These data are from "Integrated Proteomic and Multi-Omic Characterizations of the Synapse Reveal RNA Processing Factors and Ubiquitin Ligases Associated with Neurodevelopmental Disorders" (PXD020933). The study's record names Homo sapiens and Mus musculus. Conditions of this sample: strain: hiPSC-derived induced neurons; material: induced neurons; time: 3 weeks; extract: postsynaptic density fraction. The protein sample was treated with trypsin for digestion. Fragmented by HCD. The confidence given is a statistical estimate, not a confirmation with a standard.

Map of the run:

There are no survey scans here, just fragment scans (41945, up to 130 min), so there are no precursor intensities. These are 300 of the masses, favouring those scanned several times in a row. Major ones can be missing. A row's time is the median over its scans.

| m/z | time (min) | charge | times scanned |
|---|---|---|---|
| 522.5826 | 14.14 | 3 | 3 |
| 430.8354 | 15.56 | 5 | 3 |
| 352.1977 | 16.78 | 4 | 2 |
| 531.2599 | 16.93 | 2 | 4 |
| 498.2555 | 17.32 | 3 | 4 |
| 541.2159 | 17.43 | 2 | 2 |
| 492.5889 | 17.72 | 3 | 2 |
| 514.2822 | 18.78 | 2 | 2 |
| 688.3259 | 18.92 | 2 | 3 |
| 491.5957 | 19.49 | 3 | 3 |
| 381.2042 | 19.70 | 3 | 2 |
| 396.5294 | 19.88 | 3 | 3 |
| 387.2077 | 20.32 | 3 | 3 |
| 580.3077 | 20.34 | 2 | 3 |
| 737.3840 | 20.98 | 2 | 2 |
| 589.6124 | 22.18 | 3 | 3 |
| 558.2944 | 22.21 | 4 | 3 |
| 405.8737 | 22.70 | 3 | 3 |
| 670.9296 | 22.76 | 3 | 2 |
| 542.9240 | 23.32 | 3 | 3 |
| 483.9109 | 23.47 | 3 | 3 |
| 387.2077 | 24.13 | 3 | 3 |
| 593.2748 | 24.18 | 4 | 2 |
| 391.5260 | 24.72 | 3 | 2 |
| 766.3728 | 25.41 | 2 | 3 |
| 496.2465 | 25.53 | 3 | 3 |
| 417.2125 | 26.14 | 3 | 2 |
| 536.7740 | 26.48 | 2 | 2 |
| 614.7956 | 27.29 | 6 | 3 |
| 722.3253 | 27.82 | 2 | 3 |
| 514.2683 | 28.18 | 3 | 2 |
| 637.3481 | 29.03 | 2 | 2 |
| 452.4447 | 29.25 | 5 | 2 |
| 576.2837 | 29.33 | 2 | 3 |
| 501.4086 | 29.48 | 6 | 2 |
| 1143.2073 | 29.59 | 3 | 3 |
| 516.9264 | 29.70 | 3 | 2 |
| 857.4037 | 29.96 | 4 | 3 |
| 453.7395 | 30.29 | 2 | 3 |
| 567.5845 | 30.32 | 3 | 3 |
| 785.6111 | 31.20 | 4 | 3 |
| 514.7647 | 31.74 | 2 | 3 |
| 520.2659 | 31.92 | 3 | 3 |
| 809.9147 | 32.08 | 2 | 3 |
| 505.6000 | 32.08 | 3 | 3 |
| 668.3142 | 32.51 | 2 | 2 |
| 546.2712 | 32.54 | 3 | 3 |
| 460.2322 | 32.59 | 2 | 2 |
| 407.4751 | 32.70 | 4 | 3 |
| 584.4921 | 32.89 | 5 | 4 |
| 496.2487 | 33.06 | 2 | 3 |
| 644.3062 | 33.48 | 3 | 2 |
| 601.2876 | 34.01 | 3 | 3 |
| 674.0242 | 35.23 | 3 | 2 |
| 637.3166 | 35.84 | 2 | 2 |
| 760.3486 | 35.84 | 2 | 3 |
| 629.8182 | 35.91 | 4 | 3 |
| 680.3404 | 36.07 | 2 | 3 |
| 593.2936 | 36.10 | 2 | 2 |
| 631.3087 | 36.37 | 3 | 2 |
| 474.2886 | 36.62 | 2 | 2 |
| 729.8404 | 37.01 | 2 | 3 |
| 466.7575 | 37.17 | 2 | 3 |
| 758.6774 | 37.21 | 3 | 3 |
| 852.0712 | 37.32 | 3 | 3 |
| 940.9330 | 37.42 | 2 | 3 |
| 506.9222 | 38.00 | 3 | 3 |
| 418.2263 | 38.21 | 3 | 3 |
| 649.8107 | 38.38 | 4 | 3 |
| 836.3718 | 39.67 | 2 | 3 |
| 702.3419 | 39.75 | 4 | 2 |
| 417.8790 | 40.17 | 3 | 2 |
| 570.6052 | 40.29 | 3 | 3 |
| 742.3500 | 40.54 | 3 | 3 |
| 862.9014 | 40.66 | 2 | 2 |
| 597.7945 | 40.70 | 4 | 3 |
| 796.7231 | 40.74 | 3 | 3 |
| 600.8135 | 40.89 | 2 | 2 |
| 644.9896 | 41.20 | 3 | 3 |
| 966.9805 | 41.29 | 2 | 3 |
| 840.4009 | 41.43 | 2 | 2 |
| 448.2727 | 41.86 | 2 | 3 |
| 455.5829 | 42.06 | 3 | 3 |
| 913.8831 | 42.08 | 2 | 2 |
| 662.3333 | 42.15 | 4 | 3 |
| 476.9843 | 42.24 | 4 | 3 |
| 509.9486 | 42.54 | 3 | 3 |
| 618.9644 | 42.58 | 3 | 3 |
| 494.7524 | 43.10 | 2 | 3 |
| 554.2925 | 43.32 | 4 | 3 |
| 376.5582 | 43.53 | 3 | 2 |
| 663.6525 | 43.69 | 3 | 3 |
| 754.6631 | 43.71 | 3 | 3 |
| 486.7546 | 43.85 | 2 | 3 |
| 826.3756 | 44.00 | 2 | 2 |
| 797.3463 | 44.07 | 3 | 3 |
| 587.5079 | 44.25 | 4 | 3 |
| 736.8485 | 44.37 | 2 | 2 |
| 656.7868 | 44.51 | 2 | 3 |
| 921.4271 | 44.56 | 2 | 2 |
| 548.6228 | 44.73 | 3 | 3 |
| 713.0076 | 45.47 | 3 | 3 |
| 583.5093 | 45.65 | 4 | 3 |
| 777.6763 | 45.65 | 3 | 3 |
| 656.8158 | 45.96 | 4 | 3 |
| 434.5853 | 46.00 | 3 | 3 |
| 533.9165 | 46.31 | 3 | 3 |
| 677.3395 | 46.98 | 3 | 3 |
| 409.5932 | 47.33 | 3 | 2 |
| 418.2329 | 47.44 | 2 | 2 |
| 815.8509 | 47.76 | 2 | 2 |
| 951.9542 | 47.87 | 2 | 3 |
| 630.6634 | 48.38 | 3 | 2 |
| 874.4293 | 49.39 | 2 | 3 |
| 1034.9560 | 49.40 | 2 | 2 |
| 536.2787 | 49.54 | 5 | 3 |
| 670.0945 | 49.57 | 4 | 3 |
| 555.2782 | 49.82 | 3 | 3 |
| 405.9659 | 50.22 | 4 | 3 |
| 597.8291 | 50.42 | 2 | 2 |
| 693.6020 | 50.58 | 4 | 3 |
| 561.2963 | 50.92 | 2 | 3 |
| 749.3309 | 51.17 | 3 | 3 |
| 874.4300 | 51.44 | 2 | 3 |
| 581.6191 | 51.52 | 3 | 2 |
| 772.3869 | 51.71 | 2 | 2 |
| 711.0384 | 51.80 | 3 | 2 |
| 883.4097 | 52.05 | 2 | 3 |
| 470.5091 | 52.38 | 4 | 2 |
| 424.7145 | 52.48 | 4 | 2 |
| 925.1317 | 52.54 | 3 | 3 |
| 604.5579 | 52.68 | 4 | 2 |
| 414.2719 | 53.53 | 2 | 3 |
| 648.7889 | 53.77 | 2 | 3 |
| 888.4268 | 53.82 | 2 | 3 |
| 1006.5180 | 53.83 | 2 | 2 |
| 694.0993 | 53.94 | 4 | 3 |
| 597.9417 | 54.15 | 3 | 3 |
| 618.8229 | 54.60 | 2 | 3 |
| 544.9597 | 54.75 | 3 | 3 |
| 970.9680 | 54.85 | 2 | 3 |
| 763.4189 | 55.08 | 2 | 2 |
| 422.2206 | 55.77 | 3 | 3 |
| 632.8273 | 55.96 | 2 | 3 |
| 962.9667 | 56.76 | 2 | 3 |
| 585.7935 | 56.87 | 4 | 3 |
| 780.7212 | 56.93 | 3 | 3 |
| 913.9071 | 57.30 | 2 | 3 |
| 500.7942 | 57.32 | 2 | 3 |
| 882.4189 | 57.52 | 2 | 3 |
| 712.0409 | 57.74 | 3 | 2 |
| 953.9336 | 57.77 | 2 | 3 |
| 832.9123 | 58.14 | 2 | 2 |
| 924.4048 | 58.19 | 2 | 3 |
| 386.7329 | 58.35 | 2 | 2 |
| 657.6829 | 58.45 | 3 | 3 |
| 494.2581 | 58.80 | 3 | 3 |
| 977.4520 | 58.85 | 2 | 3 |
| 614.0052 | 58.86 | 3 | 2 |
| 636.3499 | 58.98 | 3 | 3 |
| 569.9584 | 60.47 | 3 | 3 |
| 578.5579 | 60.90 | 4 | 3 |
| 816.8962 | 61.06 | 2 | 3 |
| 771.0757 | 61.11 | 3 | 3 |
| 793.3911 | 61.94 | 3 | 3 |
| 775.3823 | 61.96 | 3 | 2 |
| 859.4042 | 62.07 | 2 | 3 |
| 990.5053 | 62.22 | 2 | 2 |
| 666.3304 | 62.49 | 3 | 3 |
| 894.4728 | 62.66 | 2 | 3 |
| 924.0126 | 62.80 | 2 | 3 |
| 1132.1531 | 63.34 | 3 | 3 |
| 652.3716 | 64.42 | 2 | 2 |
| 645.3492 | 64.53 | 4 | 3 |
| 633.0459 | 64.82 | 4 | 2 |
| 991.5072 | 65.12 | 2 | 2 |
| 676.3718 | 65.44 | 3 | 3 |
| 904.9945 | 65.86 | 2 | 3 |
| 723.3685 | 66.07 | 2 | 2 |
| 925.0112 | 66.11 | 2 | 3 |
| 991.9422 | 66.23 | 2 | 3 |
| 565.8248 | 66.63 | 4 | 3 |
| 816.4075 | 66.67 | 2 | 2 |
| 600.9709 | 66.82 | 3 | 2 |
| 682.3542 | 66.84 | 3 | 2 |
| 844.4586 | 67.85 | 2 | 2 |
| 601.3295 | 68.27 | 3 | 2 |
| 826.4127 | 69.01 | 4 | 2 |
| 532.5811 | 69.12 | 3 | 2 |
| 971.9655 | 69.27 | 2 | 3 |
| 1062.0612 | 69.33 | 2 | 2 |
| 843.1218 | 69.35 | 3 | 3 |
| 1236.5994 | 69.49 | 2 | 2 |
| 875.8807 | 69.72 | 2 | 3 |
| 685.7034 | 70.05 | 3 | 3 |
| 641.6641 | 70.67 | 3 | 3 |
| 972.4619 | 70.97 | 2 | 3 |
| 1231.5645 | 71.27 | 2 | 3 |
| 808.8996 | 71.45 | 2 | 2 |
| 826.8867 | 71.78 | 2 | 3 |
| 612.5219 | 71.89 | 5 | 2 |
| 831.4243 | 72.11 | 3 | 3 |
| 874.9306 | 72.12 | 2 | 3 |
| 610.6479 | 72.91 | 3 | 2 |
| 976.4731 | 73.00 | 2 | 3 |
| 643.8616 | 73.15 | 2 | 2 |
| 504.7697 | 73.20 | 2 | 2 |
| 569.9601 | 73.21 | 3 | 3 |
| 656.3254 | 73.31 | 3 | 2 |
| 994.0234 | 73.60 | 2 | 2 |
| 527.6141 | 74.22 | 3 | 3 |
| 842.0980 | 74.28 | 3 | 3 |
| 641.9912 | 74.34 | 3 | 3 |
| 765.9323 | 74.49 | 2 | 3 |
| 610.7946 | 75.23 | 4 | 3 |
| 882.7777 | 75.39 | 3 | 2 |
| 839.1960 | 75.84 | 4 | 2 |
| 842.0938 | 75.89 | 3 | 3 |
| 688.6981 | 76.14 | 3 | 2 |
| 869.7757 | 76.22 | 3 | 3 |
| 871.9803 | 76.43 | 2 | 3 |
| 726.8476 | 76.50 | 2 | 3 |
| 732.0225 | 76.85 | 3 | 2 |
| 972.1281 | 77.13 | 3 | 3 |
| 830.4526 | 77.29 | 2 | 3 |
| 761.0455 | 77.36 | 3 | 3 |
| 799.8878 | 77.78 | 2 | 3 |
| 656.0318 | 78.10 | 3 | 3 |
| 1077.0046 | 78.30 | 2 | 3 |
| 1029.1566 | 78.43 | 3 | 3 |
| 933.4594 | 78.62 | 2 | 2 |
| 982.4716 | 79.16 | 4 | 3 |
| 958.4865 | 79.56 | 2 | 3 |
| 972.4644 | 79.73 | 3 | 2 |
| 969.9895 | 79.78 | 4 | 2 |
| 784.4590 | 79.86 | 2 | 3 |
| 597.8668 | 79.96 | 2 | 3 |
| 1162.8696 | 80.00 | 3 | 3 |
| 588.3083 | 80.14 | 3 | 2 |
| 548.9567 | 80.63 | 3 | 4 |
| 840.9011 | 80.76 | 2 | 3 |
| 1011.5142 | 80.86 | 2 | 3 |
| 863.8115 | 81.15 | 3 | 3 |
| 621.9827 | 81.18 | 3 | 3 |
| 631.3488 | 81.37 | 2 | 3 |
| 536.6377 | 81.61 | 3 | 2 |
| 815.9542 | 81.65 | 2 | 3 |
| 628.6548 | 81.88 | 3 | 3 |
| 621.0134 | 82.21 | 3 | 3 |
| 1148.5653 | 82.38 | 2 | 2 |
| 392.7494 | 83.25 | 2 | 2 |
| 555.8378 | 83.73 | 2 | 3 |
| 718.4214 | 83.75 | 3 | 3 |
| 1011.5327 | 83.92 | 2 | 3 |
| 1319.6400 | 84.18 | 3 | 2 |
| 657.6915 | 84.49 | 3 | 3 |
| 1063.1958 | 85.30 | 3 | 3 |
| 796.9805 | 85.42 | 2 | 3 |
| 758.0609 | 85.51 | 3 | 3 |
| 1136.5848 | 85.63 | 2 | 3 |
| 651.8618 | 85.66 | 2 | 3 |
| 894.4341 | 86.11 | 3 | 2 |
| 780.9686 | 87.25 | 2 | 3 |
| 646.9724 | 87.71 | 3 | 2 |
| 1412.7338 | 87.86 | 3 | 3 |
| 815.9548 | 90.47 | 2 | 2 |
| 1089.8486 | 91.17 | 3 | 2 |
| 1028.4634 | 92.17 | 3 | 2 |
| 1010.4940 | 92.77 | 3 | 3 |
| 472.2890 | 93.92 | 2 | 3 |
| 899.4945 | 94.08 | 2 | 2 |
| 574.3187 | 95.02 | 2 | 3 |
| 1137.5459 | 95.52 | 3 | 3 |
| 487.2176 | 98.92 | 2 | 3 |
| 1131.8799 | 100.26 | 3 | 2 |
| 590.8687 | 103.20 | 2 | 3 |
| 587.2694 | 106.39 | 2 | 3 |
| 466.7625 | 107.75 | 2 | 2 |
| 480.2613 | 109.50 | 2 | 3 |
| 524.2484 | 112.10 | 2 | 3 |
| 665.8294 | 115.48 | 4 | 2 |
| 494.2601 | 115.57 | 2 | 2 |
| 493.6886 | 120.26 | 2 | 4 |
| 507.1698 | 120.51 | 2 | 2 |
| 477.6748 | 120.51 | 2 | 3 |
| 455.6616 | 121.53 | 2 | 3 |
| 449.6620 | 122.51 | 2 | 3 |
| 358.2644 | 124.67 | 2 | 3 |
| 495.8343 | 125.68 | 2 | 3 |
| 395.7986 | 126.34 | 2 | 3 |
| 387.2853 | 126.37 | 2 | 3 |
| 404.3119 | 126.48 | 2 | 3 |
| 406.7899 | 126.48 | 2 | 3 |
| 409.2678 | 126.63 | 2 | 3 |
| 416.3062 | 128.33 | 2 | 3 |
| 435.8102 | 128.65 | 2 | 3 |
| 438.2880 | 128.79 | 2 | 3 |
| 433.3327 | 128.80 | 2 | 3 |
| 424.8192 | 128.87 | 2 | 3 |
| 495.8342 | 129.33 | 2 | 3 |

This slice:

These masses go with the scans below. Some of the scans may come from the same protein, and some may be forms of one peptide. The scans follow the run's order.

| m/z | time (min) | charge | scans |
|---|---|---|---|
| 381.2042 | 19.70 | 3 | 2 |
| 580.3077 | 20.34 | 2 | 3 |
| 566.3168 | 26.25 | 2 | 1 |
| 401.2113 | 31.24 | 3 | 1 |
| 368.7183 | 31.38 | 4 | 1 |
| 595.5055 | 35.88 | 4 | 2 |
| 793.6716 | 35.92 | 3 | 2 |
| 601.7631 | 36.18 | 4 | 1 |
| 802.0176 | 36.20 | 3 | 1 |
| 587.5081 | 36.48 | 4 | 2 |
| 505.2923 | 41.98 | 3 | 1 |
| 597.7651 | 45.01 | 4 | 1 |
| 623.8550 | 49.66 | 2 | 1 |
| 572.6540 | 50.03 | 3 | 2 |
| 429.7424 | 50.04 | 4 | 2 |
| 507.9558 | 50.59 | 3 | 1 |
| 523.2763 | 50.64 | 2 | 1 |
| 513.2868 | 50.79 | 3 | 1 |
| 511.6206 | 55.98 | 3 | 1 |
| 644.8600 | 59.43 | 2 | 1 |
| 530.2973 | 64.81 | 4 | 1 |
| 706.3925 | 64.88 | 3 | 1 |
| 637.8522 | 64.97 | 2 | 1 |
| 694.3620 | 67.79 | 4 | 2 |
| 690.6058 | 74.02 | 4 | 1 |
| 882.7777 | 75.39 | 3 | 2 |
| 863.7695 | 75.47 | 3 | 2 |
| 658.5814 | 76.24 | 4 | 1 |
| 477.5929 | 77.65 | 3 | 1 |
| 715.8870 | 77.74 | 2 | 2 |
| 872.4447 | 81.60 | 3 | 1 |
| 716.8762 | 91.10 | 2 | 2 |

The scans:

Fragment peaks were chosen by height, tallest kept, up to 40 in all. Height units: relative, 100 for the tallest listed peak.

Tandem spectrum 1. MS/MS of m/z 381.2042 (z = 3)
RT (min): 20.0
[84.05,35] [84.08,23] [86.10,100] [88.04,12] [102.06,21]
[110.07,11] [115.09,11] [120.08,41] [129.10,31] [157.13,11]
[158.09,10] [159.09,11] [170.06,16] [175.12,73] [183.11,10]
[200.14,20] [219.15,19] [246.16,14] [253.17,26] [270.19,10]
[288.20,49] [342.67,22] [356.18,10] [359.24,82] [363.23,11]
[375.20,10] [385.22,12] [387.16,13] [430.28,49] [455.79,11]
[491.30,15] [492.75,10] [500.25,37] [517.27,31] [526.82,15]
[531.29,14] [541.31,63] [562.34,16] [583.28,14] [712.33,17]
Marked peaks:
ion	m/z
imm. L/I	86.10
imm. D	88.04
y1-NH3	158.09
y1	175.12
b2-NH3	253.17
b2	270.19
y2	288.20
y3	359.24
parent-H2O+++	375.20
b3	385.22
int RDD	387.16
y4	430.28
b4	500.25
y5	541.31
b5-H2O	583.28
b6	712.33
Putative peptide: LRDDTE(-h2o)AAIR (confidence 75%) / LRDDT(-h2o)EAAIR (confidence 10%)
The peaks do not settle the modification site.
From: Neurofilament medium polypeptide (NEFM, P07197)

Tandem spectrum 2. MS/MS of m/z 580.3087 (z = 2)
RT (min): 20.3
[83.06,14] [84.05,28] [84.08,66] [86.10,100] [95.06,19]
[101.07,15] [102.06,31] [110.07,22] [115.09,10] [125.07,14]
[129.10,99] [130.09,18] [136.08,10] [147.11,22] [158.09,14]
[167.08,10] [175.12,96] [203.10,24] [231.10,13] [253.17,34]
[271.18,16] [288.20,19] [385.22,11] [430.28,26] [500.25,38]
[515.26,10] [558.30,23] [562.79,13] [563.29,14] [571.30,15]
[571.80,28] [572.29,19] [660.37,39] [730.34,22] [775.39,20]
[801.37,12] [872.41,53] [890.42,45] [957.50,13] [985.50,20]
Marked peaks:
ion	m/z
imm. E-H2O	84.05
imm. L/I	86.10
imm. E	102.06
y1-NH3	158.09
y1	175.12
int TE-CO	203.10
int TE	231.10
b2-NH3	253.17
y2-NH3	271.18
y2	288.20
b3	385.22
y4	430.28
b4	500.25
y9-NH3++	515.26
parent-H2O++	571.30
parent-NH3++	571.80
y6	660.37
b6	730.34
y7	775.39
b7	801.37
b8	872.41
y8	890.42
a9	957.50
b9	985.50
Putative peptide: LRDDTEAAIR (confidence 99%)
From: Neurofilament medium polypeptide (NEFM, P07197)

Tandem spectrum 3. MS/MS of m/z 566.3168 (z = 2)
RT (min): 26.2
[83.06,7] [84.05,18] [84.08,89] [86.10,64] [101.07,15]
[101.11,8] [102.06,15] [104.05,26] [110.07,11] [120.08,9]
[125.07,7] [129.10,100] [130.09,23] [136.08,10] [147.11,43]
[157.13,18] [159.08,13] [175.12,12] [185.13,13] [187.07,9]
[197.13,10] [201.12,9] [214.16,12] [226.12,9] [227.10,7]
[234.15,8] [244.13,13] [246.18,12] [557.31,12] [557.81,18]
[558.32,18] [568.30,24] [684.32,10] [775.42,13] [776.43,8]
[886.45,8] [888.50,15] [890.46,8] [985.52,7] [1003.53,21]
Marked peaks:
ion	m/z
imm. E-H2O	84.05
imm. K-NH3	84.08
imm. L/I	86.10
a1	101.11
imm. E	102.06
y1-H2O	129.10
y1-NH3	130.09
y1	147.11
b2-H2O	226.12
b2-NH3	227.10
b2	244.13
y2	246.18
parent-H2O++	557.31
parent-NH3++	557.81
y7	775.42
b8	886.45
y8	888.50
b9	985.52
y9	1003.53
Putative peptide: KDIEEASLVK (confidence 99%)
From: Neurofilament medium polypeptide (NEFM, P07197)

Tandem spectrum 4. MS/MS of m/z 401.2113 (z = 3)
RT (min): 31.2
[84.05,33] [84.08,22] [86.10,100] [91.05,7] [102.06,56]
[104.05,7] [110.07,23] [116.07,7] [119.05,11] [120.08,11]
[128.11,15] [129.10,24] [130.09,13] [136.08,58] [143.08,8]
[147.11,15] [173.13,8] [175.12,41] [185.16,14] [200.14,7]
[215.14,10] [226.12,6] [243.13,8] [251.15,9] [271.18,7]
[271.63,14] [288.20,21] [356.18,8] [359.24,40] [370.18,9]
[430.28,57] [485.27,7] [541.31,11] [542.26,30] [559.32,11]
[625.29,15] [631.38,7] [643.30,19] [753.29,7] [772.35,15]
Relative to scan 2, this peptide measures about 42.01 Da heavier. The peaks in common include scan 2's y1, y2 and y4. Moved by the same mass: that scan's b4 to 542.26, b6 to 772.35.
Marked peaks:
ion	m/z
imm. E-H2O	84.05
imm. L/I	86.10
imm. E	102.06
a1	128.11
int AA	143.08
y1	175.12
y2-NH3	271.18
b4++	271.63
y2	288.20
y3	359.24
y4	430.28
y5-H2O	541.31
b4	542.26
y5	559.32
b5-H2O	625.29
b5	643.30
b6	772.35
Putative peptide: (ac)-LRDDTEAAIR (confidence 85%)
From: Neurofilament medium polypeptide (NEFM, P07197)

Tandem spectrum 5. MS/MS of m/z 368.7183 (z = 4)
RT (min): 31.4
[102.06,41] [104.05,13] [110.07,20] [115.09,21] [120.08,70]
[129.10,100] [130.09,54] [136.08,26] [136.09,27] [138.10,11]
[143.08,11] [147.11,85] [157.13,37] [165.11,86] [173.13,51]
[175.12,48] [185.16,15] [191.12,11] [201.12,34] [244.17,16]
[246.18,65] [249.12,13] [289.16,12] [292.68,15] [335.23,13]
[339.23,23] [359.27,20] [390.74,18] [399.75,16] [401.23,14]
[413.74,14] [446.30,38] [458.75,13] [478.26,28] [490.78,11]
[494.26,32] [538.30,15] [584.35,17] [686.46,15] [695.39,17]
Compared with scan 3, the neutral mass is about 340.23 Da heavier. The peaks in common include scan 3's y1 and y2. Shifted by that mass: that scan's b2 to 584.35 (b5 here).
Marked peaks:
ion	m/z
imm. E	102.06
y1-H2O	129.10
y1-NH3	130.09
y1	147.11
a2	157.13
y2	246.18
b5++	292.68
y3	359.27
b7++	413.74
y4	446.30
b8++	478.26
b5	584.35
Putative peptide: ALRKDIEEASLVK (confidence 99%)
From: Neurofilament medium polypeptide (NEFM, P07197)

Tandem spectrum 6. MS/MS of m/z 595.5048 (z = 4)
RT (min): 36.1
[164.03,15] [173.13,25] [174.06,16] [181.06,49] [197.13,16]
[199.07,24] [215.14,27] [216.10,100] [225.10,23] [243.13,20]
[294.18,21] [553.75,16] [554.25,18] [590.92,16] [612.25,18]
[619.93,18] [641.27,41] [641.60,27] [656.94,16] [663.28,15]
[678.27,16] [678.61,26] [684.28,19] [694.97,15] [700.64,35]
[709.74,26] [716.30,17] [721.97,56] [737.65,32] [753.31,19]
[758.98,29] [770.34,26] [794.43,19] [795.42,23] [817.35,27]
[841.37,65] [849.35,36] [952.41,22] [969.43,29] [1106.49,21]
Marked peaks:
ion	m/z
b2-NH3	199.07
int LE-CO	215.14
b2	216.10
int SH	225.10
int LE	243.13
y2	294.18
y8++	553.75
y8++ isotope	554.25
y14+++	612.25
y17+++	721.97
y5-NH3	753.31
y5	770.34
y13-CH4SO++	817.35
y6	841.37
y13++	849.35
y7-NH3	952.41
y7	969.43
y8	1106.49
Putative peptide: SQLESHSDQNM(ox)HQAEEW(diox)FK (confidence 85%)
From: Neurofilament medium polypeptide (NEFM, P07197)

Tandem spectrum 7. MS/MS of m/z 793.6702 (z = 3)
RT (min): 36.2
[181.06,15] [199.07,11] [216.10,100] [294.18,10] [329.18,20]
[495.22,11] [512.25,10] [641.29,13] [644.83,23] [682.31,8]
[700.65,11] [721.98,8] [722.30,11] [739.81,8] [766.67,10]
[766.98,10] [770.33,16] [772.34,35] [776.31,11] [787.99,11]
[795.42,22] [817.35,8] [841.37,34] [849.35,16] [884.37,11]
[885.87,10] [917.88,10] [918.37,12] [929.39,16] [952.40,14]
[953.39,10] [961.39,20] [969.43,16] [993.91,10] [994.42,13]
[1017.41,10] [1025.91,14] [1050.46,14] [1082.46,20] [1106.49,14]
Same neutral mass as scan 6, in a different charge state and at about the same time. Shared peaks include that scan's b2, y2, y5, y6, y7, y8 and y13++.
Marked peaks:
ion	m/z
b2-NH3	199.07
b2	216.10
y2	294.18
b3	329.18
y3-NH3	495.22
y3	512.25
y4	641.29
b6	682.31
y5	770.33
parent-CH4SO+++	772.34
parent-NH3+++	787.99
y13-CH4SO++	817.35
y6	841.37
y13++	849.35
b8	884.37
y14-CH4SO++	885.87
y14++	917.88
y14++ isotope	918.37
y15-CH4SO++	929.39
y7-NH3	952.40
y15++	961.39
y7	969.43
y16-CH4SO++	993.91
b9-H2O	994.42
y16++	1025.91
y17-CH4SO++	1050.46
y17++	1082.46
y8	1106.49
Putative peptide: SQLESHSDQNM(ox)HQAEEW(diox)FK (confidence 90%)
From: Neurofilament medium polypeptide (NEFM, P07197)

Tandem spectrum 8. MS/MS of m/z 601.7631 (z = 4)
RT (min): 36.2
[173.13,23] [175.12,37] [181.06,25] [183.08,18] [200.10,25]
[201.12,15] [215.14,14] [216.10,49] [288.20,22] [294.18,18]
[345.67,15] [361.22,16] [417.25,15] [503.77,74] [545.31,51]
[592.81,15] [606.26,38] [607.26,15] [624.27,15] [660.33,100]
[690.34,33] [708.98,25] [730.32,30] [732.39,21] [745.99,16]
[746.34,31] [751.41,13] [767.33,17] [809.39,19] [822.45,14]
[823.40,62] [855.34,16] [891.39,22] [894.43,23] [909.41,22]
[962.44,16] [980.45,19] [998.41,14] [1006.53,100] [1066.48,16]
Marked peaks:
ion	m/z
b2	216.10
y2	294.18
y17+++	730.32
y6	809.39
Putative peptide: SQLESH(cam)SDQNM(ox)HQAEEWFK (confidence 15%) / SQLESHSDQNM(ox)H(cam)QAEEWFK (confidence 15%)
The peaks do not settle the modification site.
From: Neurofilament medium polypeptide (NEFM, P07197), if the peptide is right

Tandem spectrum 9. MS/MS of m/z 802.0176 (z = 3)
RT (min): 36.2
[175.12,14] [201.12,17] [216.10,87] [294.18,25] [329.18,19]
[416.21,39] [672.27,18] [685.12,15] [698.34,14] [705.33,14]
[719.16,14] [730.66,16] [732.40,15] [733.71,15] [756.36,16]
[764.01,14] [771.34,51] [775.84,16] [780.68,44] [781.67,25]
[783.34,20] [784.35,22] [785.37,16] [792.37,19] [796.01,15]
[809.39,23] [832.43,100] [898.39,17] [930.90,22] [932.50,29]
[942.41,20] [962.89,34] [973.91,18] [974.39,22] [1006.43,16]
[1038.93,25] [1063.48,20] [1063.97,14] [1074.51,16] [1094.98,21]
Marked peaks:
ion	m/z
b2	216.10
y2	294.18
b3	329.18
parent-CH4SO+++	780.68
parent-H2O+++	796.01
y6	809.39
b16++	962.89
y15++	973.91
y8	1074.51
y17++	1094.98
Putative peptide: SQLESH(cam)SDQNM(ox)HQAEEWFK (confidence 35%)
From: Neurofilament medium polypeptide (NEFM, P07197), if the peptide is right

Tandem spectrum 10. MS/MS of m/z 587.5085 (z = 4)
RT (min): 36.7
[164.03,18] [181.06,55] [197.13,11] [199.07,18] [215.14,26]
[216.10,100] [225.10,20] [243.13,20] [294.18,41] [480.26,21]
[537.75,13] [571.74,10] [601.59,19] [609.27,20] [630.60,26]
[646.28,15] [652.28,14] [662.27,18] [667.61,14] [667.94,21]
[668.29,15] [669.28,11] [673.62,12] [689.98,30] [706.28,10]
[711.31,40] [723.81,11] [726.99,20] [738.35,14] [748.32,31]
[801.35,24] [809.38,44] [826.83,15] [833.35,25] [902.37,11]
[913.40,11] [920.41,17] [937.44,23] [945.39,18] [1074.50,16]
Compared with scan 7, this peptide measures about 31.98 Da lighter. Shared peaks include scan 7's b2 and y2. Moved by the same mass: scan 7's y3 to 480.26, y5 to 738.35, y6 to 809.38, y7 to 937.44, y8 to 1074.50.
Marked peaks:
ion	m/z
b2-NH3	199.07
int LE-CO	215.14
b2	216.10
int SH	225.10
int LE	243.13
y2	294.18
y3	480.26
y8++	537.75
y14+++	601.59
y15+++	630.60
y10++	668.29
y16+++	673.62
y17+++	711.31
y11-NH3++	723.81
y5	738.35
y13-CH4SO++	801.35
y6	809.38
y13++	833.35
y15-CH4SO++	913.40
y7	937.44
y15++	945.39
y8	1074.50
Putative peptide: SQLESHSDQNM(ox)HQAEEWFK (confidence 99%)
From: Neurofilament medium polypeptide (NEFM, P07197)

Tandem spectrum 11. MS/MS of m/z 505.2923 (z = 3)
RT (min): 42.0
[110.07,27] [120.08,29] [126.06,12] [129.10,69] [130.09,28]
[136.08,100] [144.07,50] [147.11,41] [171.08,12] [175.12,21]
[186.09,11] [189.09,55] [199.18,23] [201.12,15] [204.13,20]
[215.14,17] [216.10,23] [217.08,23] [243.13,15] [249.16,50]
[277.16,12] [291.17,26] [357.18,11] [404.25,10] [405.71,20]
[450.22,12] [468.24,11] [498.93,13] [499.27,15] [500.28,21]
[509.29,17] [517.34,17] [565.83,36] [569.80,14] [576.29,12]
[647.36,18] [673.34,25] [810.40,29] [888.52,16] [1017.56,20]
Marked peaks: none
Putative peptide: no confident match

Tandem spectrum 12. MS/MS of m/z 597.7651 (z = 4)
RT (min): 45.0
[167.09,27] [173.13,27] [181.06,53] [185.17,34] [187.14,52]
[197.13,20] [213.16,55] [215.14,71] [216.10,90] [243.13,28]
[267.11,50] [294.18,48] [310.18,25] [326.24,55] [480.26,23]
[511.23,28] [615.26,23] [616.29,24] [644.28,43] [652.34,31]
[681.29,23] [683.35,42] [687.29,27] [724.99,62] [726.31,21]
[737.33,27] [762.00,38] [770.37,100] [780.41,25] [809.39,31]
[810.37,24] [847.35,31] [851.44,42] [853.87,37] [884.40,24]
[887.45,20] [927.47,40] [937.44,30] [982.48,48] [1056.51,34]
Relative to scan 10, this peptide measures about 41.03 Da heavier. The peaks in common include scan 10's b2, y2, y3, y6 and y7. Moved by the same mass, divided by the ion's charge: that scan's y13++ to 853.87, y14+++ to 615.26, y15+++ to 644.28, y16+++ to 687.29, y17+++ to 724.99.
Marked peaks:
ion	m/z
b2	216.10
y2	294.18
y3	480.26
y14+++	615.26
y15+++	644.28
y16+++	687.29
y17+++	724.99
b12++	726.31
y6	809.39
y13++	853.87
y7	937.44
Putative peptide: SQLESHSDQNMH(cam)QAEEWFK (confidence 50%) / SQLESHSDQNM(cam)HQAEEWFK (confidence 5%) / SQLESH(cam)SDQNMHQAEEWFK (confidence 5%)
The peaks do not settle the modification site.
From: Neurofilament medium polypeptide (NEFM, P07197), if the peptide is right

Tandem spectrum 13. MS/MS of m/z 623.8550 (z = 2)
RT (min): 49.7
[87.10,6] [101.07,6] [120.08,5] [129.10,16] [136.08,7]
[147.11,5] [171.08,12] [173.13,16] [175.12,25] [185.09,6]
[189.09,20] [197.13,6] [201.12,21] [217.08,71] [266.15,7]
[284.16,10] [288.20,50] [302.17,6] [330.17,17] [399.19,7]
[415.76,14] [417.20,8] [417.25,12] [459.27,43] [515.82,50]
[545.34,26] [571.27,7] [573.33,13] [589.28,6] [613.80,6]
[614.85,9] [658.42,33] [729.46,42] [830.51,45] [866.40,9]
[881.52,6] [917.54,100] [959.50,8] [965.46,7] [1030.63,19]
Marked peaks:
ion	m/z
int IS-CO	173.13
y1	175.12
a2	189.09
int IS	201.12
b2	217.08
y2	288.20
a3	302.17
b3	330.17
b4-H2O	399.19
y7++	415.76
b4	417.20
y3	417.25
y8++	459.27
y9++	515.82
y4	545.34
b6-H2O	571.27
y10++	573.33
b6	589.28
parent-H2O++	614.85
y5	658.42
y6	729.46
y7	830.51
y8	917.54
b9	959.50
y9	1030.63
Putative peptide: TDISTALKEIR (confidence 99%)
From: Neurofilament medium polypeptide (NEFM, P07197)

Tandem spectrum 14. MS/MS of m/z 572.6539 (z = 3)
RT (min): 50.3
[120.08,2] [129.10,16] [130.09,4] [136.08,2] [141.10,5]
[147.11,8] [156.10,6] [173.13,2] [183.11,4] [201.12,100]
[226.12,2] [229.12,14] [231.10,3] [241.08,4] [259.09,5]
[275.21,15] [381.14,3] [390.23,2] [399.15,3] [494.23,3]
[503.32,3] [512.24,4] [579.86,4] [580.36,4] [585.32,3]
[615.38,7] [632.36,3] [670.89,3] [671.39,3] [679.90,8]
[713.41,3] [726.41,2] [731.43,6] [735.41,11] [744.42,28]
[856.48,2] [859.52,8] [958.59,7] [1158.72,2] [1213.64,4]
Marked peaks:
ion	m/z
y1-H2O	129.10
y1-NH3	130.09
y1	147.11
a2	201.12
b2	229.12
int EE-CO	231.10
int EE-H2O	241.08
int EE	259.09
y2	275.21
y3	390.23
y4	503.32
y10++	579.86
y10++ isotope	580.36
y11++	615.38
y5	632.36
y12-H2O++	670.89
y12-H2O++ isotope	671.39
y12++	679.90
y6-H2O	713.41
y6	731.43
y13-H2O++	735.41
y13++	744.42
y7	859.52
y8	958.59
y10	1158.72
b11	1213.64
Putative peptide: DIEEASLVKVELDKK (confidence 99%)
From: Neurofilament medium polypeptide (NEFM, P07197)

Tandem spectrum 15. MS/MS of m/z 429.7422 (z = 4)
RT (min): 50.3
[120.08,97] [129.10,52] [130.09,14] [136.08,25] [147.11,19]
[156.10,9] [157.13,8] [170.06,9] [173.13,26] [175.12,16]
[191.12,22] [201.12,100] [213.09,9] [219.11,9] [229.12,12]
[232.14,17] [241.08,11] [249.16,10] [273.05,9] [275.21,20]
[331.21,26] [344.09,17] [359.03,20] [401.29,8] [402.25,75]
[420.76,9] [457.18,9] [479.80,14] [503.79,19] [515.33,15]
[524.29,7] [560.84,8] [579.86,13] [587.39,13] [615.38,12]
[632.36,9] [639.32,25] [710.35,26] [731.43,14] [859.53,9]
Same neutral mass as scan 14, in a different charge state and at about the same time. Recurring here: that scan's b2, y1, y2, y5, y6, y7, y10++ and y11++.
Marked peaks:
ion	m/z
y1-H2O	129.10
y1-NH3	130.09
y1	147.11
a2	201.12
b2	229.12
y2	275.21
y8++	479.80
y10++	579.86
y11++	615.38
y5	632.36
y6	731.43
y7	859.53
Putative peptide: DIEEASLVKVELDKK (confidence 99%)
From: Neurofilament medium polypeptide (NEFM, P07197)

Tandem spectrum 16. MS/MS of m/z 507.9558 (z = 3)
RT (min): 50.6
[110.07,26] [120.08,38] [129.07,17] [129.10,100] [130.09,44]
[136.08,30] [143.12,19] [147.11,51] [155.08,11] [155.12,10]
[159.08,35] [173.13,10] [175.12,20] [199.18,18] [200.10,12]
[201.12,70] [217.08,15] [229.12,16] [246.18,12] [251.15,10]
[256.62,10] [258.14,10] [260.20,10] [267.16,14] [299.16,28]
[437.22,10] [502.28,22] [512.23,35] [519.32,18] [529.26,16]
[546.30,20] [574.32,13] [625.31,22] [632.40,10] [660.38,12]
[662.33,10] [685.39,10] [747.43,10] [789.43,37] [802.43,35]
Marked peaks:
ion	m/z
y1-H2O	129.10
y1-NH3	130.09
imm. Y	136.08
y1	147.11
b1	155.12
y2	260.20
b7-NH3++	437.22
b8++	502.28
y5	519.32
b4-NH3	529.26
b4	546.30
y6	632.40
y7	747.43
Putative peptide: (+26)-KDYLKTDISTALK (confidence 85%)
From: Neurofilament medium polypeptide (NEFM, P07197)

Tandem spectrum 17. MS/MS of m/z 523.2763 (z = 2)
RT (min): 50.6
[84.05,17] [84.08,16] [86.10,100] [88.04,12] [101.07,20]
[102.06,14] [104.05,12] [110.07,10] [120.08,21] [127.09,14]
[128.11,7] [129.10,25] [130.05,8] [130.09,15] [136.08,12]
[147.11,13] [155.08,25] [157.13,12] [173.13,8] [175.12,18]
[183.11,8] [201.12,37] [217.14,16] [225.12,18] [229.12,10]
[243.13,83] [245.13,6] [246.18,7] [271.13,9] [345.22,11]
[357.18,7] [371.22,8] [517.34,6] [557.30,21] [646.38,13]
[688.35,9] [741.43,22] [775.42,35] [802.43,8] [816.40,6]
Relative to scan 3, the neutral mass is about 86.08 Da lighter. Recurring here: scan 3's y1, y2 and y7.
Marked peaks:
ion	m/z
imm. E-H2O	84.05
imm. K-NH3	84.08
imm. L/I	86.10
imm. D	88.04
imm. E	102.06
y1-H2O	129.10
a1	130.05
y1-NH3	130.09
y1	147.11
int SL-CO	173.13
int SL-H2O	183.11
int SL	201.12
a2	243.13
y2	246.18
b2	271.13
y5	517.34
y6	646.38
y7	775.42
Putative peptide: (ac)-DIEEASLVK (confidence 80%)
From: Neurofilament medium polypeptide (NEFM, P07197), if the peptide is right

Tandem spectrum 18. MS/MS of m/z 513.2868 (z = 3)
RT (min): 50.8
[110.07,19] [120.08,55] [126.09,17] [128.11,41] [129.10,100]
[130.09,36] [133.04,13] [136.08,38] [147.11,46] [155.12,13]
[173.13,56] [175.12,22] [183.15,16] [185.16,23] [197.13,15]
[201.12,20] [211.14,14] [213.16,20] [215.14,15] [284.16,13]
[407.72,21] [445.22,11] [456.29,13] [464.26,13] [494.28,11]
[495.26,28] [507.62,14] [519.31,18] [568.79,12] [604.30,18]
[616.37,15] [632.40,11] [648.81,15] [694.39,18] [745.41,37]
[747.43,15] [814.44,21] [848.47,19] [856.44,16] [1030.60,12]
Marked peaks:
ion	m/z
y1-H2O	129.10
y1-NH3	130.09
imm. Y	136.08
y1	147.11
b7-NH3++	445.22
parent-NH3+++	507.62
y5	519.31
y6	632.40
y7	747.43
y8	848.47
Putative peptide: (ac)-KDYLKTDISTALK (confidence 30%)
From: Neurofilament medium polypeptide (NEFM, P07197), if the peptide is right

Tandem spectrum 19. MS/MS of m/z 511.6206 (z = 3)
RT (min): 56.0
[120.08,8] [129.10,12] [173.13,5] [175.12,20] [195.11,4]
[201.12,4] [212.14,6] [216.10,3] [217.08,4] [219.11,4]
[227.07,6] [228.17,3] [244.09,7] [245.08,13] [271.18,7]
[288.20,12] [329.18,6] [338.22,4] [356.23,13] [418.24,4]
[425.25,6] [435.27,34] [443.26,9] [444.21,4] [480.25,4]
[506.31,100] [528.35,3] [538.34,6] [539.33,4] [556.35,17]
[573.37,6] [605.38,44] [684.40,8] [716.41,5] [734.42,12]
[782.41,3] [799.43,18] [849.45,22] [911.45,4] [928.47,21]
Marked peaks:
ion	m/z
imm. F	120.08
int SL-CO	173.13
y1	175.12
int SL	201.12
int QS	216.10
int DE-CO	217.08
int AF	219.11
int DE-H2O	227.07
b2	228.17
int QD	244.09
int DE	245.08
y2-NH3	271.18
y2	288.20
int QSL	329.18
b3-H2O	338.22
b3	356.23
y3-NH3	418.24
b4-H2O	425.25
y3	435.27
b4	443.26
int SLQD	444.21
y8-H2O++	480.25
y4	506.31
a5	528.35
b5-H2O	538.34
b5	556.35
y5	605.38
b6	684.40
y6-H2O	716.41
y6	734.42
b7-NH3	782.41
b7	799.43
y7	849.45
b8-NH3	911.45
b8	928.47
Putative peptide: KVQSLQDEVAFLR (confidence 99%)
From: Neurofilament medium polypeptide (NEFM, P07197)

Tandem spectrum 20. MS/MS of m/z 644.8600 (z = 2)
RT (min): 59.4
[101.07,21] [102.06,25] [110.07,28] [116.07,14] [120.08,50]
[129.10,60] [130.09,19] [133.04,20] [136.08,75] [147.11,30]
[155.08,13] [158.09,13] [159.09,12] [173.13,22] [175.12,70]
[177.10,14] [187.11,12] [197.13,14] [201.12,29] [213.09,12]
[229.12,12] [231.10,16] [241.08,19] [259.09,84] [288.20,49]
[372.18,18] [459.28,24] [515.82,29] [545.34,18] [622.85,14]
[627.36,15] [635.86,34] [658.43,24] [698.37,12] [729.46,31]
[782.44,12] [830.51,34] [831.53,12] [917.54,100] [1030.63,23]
Relative to scan 13, this peptide measures about 42.01 Da heavier. Shared peaks include that scan's y4, y5, y6, y7, y8, y8++, y9 and y9++. Moved by the same mass: scan 13's b2 to 259.09, b3 to 372.18.
Marked peaks:
ion	m/z
imm. E	102.06
a1	116.07
y1-NH3	158.09
int IS-CO	173.13
y1	175.12
int IS	201.12
int DI	229.12
a2	231.10
b2-H2O	241.08
b2	259.09
y2	288.20
b3	372.18
y8++	459.28
y9++	515.82
y4	545.34
parent-H2O++	635.86
y5	658.43
y6	729.46
y7	830.51
y8	917.54
y9	1030.63
Putative peptide: (ac)-TDISTALKEIR (confidence 85%)
From: Neurofilament medium polypeptide (NEFM, P07197)

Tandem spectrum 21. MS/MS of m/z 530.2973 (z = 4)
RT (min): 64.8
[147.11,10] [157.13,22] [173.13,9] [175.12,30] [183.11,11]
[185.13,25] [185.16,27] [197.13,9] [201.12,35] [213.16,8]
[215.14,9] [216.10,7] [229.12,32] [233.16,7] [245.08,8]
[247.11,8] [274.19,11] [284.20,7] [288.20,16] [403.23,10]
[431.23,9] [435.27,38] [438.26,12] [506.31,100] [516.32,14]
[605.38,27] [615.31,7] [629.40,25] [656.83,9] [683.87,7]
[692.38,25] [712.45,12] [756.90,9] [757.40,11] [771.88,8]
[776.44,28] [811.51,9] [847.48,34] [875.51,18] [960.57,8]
Marked peaks:
ion	m/z
y1	175.12
a2	201.12
int QS	216.10
b2	229.12
int DE	245.08
y2	288.20
y3	435.27
y4	506.31
y5	605.38
b12-NH3++	683.87
b12++	692.38
b13++	756.90
b13++ isotope	757.40
Putative peptide: VELDKKVQSLQDEVAFLR with an M+1 precursor (confidence 90%)
From: Neurofilament medium polypeptide (NEFM, P07197)

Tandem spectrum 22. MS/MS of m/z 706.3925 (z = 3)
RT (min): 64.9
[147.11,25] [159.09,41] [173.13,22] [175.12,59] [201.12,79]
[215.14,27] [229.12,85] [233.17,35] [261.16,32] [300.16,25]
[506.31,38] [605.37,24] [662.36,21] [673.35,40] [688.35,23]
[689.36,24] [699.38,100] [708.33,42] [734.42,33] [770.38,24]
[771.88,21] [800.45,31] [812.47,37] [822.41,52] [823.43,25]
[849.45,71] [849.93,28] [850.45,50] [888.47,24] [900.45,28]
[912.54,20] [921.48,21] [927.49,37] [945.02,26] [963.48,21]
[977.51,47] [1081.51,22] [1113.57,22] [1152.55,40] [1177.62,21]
Against scan 19, this peptide measures about 584.32 Da heavier. The peaks in common include scan 19's y1, y4, y5, y6 and y7. Moved by the same mass: scan 19's b2 to 812.47 (b7 here).
Marked peaks:
ion	m/z
y1	175.12
a2	201.12
b2	229.12
int EVA	300.16
y4	506.31
y5	605.37
y6	734.42
b7	812.47
y7	849.45
y15++	888.47
y16++	945.02
y8	977.51
y10	1177.62
Putative peptide: VELDKKVQSLQDEVAFLR (confidence 99%)
From: Neurofilament medium polypeptide (NEFM, P07197)

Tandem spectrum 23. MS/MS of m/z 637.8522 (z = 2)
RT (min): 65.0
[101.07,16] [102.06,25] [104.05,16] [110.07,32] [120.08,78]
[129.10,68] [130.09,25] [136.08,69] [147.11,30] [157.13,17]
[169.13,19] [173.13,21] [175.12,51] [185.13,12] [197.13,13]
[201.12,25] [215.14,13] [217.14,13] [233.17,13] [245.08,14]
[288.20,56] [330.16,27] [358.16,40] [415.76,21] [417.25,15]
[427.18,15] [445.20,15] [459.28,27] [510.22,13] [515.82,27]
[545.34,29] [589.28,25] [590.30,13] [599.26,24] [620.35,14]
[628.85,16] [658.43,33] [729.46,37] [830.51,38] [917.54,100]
Against scan 13, this peptide measures about 27.99 Da heavier. Recurring here: scan 13's y4, y5, y6, y7, y7++, y8, y8++ and y9++. Shifted by that mass: that scan's b2 to 245.08, b3 to 358.16, b4 to 445.20.
Marked peaks:
ion	m/z
a1	102.06
int AL-CO	157.13
int IS-CO	173.13
y1	175.12
int AL	185.13
int IS	201.12
b2	245.08
y2	288.20
a3	330.16
b3	358.16
y7++	415.76
y3	417.25
b4-H2O	427.18
b4	445.20
y8++	459.28
y9++	515.82
y4	545.34
b6-H2O	599.26
parent-H2O++	628.85
y5	658.43
y6	729.46
y7	830.51
y8	917.54
Putative peptide: (fo)-TDISTALKEIR (confidence 90%)
From: Neurofilament medium polypeptide (NEFM, P07197)

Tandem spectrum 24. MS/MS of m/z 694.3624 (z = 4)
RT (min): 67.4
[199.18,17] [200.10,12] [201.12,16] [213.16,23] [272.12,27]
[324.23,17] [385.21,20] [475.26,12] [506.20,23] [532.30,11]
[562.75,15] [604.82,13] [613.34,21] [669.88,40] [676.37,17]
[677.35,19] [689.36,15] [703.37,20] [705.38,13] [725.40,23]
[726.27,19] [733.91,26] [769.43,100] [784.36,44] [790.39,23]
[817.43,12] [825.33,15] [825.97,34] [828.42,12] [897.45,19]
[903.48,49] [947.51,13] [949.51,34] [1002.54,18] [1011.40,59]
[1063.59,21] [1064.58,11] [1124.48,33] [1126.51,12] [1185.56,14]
Marked peaks:
ion	m/z
int AQ	200.10
int TV	201.12
b9++	506.20
b10++	562.75
y10-NH3++	604.82
y10++	613.34
y11++	669.88
y12-NH3++	725.40
b6	726.27
y12++	733.91
y13++	769.43
b7	825.33
y14++	825.97
b9	1011.40
b10	1124.48
Putative peptide: SNHEEEVADLLAQIQASH(cam)ITVERK (confidence 30%)
From: Neurofilament medium polypeptide (NEFM, P07197), if the peptide is right

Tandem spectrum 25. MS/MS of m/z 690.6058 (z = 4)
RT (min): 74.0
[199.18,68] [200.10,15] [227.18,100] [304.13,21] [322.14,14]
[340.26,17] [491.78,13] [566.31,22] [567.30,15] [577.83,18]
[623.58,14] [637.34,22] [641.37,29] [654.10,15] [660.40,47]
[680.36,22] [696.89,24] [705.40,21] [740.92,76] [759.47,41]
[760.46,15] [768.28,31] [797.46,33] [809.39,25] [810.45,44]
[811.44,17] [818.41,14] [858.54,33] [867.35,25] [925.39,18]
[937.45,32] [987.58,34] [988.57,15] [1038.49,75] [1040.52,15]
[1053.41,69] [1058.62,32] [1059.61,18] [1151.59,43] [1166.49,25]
Marked peaks: none
Putative peptide: no reliable match

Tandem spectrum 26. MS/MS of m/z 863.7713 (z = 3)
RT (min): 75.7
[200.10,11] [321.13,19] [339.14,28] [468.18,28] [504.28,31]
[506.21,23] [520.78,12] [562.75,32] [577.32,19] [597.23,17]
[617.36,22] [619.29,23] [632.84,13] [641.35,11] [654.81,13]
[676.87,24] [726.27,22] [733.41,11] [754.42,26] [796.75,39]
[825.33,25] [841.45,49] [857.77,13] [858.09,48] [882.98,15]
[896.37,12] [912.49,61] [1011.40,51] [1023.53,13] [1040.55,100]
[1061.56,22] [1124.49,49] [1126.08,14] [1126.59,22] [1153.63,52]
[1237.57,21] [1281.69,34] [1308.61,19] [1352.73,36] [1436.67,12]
Marked peaks:
ion	m/z
int AQ	200.10
b3-H2O	321.13
b3	339.14
b4	468.18
y4	504.28
b9++	506.21
y9++	520.78
b10++	562.75
y10++	577.32
b5	597.23
y5	617.36
b11++	619.29
y11-NH3++	632.84
y11++	641.35
b12++	654.81
y12++	676.87
b6	726.27
y13++	733.41
y6	754.42
y21+++	796.75
b7	825.33
y7	841.45
parent-H2O+++	857.77
parent-NH3+++	858.09
y16++	882.98
b8	896.37
y8	912.49
b9	1011.40
y9-NH3	1023.53
y9	1040.55
y19++	1061.56
b10	1124.49
y20++	1126.08
y20++ isotope	1126.59
y10	1153.63
b11	1237.57
y11	1281.69
b12	1308.61
y12	1352.73
b13	1436.67
Putative peptide: SNHEEEVADLLAQIQASHITVER (confidence 99%)
From: Neurofilament medium polypeptide (NEFM, P07197)

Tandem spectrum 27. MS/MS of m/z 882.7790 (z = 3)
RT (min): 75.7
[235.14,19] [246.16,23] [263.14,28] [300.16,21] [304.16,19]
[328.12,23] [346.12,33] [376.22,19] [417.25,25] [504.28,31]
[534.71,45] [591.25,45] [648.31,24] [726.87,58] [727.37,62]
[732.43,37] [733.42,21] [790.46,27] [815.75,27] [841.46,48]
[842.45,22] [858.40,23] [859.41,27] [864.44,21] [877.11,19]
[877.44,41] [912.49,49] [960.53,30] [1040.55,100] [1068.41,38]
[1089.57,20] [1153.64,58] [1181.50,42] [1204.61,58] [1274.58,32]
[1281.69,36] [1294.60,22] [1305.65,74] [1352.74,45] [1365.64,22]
Marked peaks:
ion	m/z
int EVA	300.16
y2	304.16
y4	504.28
b9++	534.71
b10++	591.25
y13++	733.42
y21+++	815.75
y7	841.46
b15-NH3++	859.41
parent-NH3+++	877.11
parent-NH3+++ isotope	877.44
y8	912.49
y9	1040.55
b9	1068.41
y10	1153.64
b10	1181.50
y11	1281.69
b11	1294.60
y12	1352.74
b12	1365.64
Putative peptide: SNH(cam)EEEVADLLAQIQASHITVER (confidence 30%)
From: Neurofilament medium polypeptide (NEFM, P07197), if the peptide is right

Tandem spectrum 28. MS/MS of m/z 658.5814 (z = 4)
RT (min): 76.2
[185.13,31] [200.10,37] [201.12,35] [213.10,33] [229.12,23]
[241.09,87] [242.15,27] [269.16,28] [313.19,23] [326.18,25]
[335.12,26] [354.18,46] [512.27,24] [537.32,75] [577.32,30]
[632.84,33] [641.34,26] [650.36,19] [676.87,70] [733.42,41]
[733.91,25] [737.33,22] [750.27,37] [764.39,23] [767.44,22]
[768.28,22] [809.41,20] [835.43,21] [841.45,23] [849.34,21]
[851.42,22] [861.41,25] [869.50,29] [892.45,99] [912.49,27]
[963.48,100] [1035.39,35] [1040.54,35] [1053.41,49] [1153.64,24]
Marked peaks: none
Putative peptide: not identified

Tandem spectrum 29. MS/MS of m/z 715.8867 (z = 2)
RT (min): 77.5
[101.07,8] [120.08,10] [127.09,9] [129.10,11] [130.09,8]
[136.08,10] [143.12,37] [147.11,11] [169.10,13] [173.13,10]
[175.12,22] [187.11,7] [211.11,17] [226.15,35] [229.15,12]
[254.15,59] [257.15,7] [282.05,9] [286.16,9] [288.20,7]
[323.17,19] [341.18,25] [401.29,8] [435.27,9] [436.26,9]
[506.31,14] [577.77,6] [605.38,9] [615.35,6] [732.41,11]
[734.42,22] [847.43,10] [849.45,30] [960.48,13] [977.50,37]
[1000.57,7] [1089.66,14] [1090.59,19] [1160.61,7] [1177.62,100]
Relative to scan 19, the neutral mass is about 102.08 Da lighter. Recurring here: that scan's y1, y2, y3, y4, y5, y6 and y7. Shifted by that mass: scan 19's b3 to 254.15 (b2 here), b4 to 341.18 (b3 here).
Marked peaks:
ion	m/z
imm. Q	101.07
imm. F	120.08
y1	175.12
a2	226.15
b2	254.15
y2	288.20
b3-H2O	323.17
b3	341.18
y3	435.27
b4-H2O	436.26
y4	506.31
y5	605.38
y6	734.42
y7	849.45
y8-NH3	960.48
y8	977.50
y9	1090.59
y10	1177.62
Putative peptide: (+26)-VQSLQDEVAFLR (confidence 85%)
From: Neurofilament medium polypeptide (NEFM, P07197)

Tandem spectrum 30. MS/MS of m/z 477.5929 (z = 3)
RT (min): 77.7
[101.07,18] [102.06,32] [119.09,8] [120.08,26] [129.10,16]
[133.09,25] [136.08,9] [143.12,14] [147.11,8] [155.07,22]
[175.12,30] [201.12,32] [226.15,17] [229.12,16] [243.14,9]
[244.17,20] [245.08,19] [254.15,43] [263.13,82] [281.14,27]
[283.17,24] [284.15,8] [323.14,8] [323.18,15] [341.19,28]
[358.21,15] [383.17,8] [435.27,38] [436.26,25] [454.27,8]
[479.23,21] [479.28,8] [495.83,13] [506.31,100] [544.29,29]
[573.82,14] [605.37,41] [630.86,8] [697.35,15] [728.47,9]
The same neutral mass as scan 29, in a different charge state and at about the same time. The peaks in common include that scan's b2, b3, y1, y3, y4 and y5.
Marked peaks:
ion	m/z
imm. Q	101.07
imm. E	102.06
imm. F	120.08
y1	175.12
int SL	201.12
a2	226.15
int EV	229.12
int DE	245.08
b2	254.15
b3	341.19
y3	435.27
b4-H2O	436.26
b4	454.27
y4	506.31
y5	605.37
b6	697.35
Putative peptide: (+26)-VQSLQDEVAFLR (confidence 90%)
From: Neurofilament medium polypeptide (NEFM, P07197)

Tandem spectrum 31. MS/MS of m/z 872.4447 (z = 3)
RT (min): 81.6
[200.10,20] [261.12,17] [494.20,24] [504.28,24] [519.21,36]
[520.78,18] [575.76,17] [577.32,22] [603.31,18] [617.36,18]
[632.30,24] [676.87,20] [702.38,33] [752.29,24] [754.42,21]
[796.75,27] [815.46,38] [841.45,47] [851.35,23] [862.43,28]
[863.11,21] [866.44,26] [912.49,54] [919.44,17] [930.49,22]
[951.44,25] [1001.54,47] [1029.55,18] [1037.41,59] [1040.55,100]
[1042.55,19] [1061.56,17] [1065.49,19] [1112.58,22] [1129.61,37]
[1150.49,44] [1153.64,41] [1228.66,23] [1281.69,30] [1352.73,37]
Marked peaks:
ion	m/z
a2	200.10
b4	494.20
y4	504.28
b9++	519.21
y9++	520.78
b10++	575.76
y10++	577.32
y5	617.36
b11++	632.30
y12++	676.87
b6	752.29
y6	754.42
y21+++	796.75
y7	841.45
b7	851.35
parent-H2O+++	866.44
y8	912.49
b9	1037.41
y9	1040.55
y19++	1061.56
b10	1150.49
y10	1153.64
y11	1281.69
y12	1352.73
Putative peptide: (+26)-SNHEEEVADLLAQIQASHITVER (confidence 50%)
From: Neurofilament medium polypeptide (NEFM, P07197), if the peptide is right

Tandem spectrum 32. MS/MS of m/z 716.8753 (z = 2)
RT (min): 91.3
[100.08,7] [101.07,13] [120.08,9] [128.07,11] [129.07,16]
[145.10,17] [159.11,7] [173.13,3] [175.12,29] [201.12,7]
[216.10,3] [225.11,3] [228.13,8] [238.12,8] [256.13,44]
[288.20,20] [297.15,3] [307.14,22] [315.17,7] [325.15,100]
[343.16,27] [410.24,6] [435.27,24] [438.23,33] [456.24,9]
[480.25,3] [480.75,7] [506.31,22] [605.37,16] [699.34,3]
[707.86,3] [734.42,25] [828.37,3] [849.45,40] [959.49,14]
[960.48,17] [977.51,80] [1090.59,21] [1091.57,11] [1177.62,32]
Against scan 29, the neutral mass is about 1.98 Da heavier. Shared peaks include scan 29's y3, y4, y5, y6, y7, y8, y9 and y10. Shifted by that mass: that scan's b2 to 256.13, b3 to 343.16.
Marked peaks:
ion	m/z
a1	100.08
imm. Q	101.07
imm. F	120.08
b1	128.07
int SL-CO	173.13
y1	175.12
int SL	201.12
int QS	216.10
a2	228.13
b2-H2O	238.12
b2	256.13
y2	288.20
a3	315.17
b3-H2O	325.15
b3	343.16
y3	435.27
b4-H2O	438.23
b4	456.24
y8-H2O++	480.25
y4	506.31
y5	605.37
y6	734.42
b7	828.37
y7	849.45
y8-H2O	959.49
y8-NH3	960.48
y8	977.51
y9	1090.59
y10	1177.62
Putative peptide: (fo)-VQSLQDEVAFLR (confidence 90%)
From: Neurofilament medium polypeptide (NEFM, P07197)

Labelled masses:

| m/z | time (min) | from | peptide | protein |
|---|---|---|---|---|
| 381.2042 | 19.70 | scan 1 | LRDDTE(-h2o)AAIR (site uncertain) | NEFM |
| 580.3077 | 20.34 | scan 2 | LRDDTEAAIR | NEFM |
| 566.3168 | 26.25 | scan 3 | KDIEEASLVK | NEFM |
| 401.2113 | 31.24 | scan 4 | (ac)-LRDDTEAAIR | NEFM |
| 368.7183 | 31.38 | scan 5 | ALRKDIEEASLVK | NEFM |
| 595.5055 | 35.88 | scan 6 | SQLESHSDQNM(ox)HQAEEW(diox)FK | NEFM |
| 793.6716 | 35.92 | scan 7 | SQLESHSDQNM(ox)HQAEEW(diox)FK | NEFM |
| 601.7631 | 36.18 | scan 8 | SQLESH(cam)SDQNM(ox)HQAEEWFK (only a guess) | NEFM, if the peptide is right |
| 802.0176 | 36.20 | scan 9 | SQLESH(cam)SDQNM(ox)HQAEEWFK (only a guess) | NEFM, if the peptide is right |
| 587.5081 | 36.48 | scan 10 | SQLESHSDQNM(ox)HQAEEWFK | NEFM |
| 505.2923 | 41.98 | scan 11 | unassigned | - |
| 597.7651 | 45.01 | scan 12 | SQLESHSDQNMH(cam)QAEEWFK (uncertain) | NEFM, if the peptide is right |
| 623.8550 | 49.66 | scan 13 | TDISTALKEIR | NEFM |
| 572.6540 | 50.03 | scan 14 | DIEEASLVKVELDKK | NEFM |
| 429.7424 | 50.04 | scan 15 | DIEEASLVKVELDKK | NEFM |
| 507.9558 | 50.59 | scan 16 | (+26)-KDYLKTDISTALK | NEFM |
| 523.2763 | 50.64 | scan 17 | (ac)-DIEEASLVK (uncertain) | NEFM, if the peptide is right |
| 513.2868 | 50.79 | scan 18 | (ac)-KDYLKTDISTALK (only a guess) | NEFM, if the peptide is right |
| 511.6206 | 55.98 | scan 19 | KVQSLQDEVAFLR | NEFM |
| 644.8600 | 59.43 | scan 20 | (ac)-TDISTALKEIR | NEFM |
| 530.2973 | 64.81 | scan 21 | VELDKKVQSLQDEVAFLR with an M+1 precursor | NEFM |
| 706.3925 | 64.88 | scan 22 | VELDKKVQSLQDEVAFLR | NEFM |
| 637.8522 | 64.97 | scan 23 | (fo)-TDISTALKEIR | NEFM |
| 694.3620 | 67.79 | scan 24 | SNHEEEVADLLAQIQASH(cam)ITVERK (only a guess) | NEFM, if the peptide is right |
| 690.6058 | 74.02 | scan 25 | unassigned | - |
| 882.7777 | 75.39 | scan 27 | SNH(cam)EEEVADLLAQIQASHITVER (only a guess) | NEFM, if the peptide is right |
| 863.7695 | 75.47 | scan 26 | SNHEEEVADLLAQIQASHITVER | NEFM |
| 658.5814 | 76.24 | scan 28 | unassigned | - |
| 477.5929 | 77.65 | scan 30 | (+26)-VQSLQDEVAFLR | NEFM |
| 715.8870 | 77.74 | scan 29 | (+26)-VQSLQDEVAFLR | NEFM |
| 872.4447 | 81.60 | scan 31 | (+26)-SNHEEEVADLLAQIQASHITVER (only a guess) | NEFM, if the peptide is right |
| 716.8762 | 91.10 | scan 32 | (fo)-VQSLQDEVAFLR | NEFM |

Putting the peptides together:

- Scans 1, 2, 3, 4, 5, 6, 7, 10, 13, 14, 15, 16, 19, 20, 21, 22, 23, 26, 29, 30 and 32: 11 peptides of Neurofilament medium polypeptide (NEFM, P07197). These scans cover residues 195-293 of its 916 residues. Scans 8, 9, 12, 17, 18, 24, 27 and 31 may belong here too.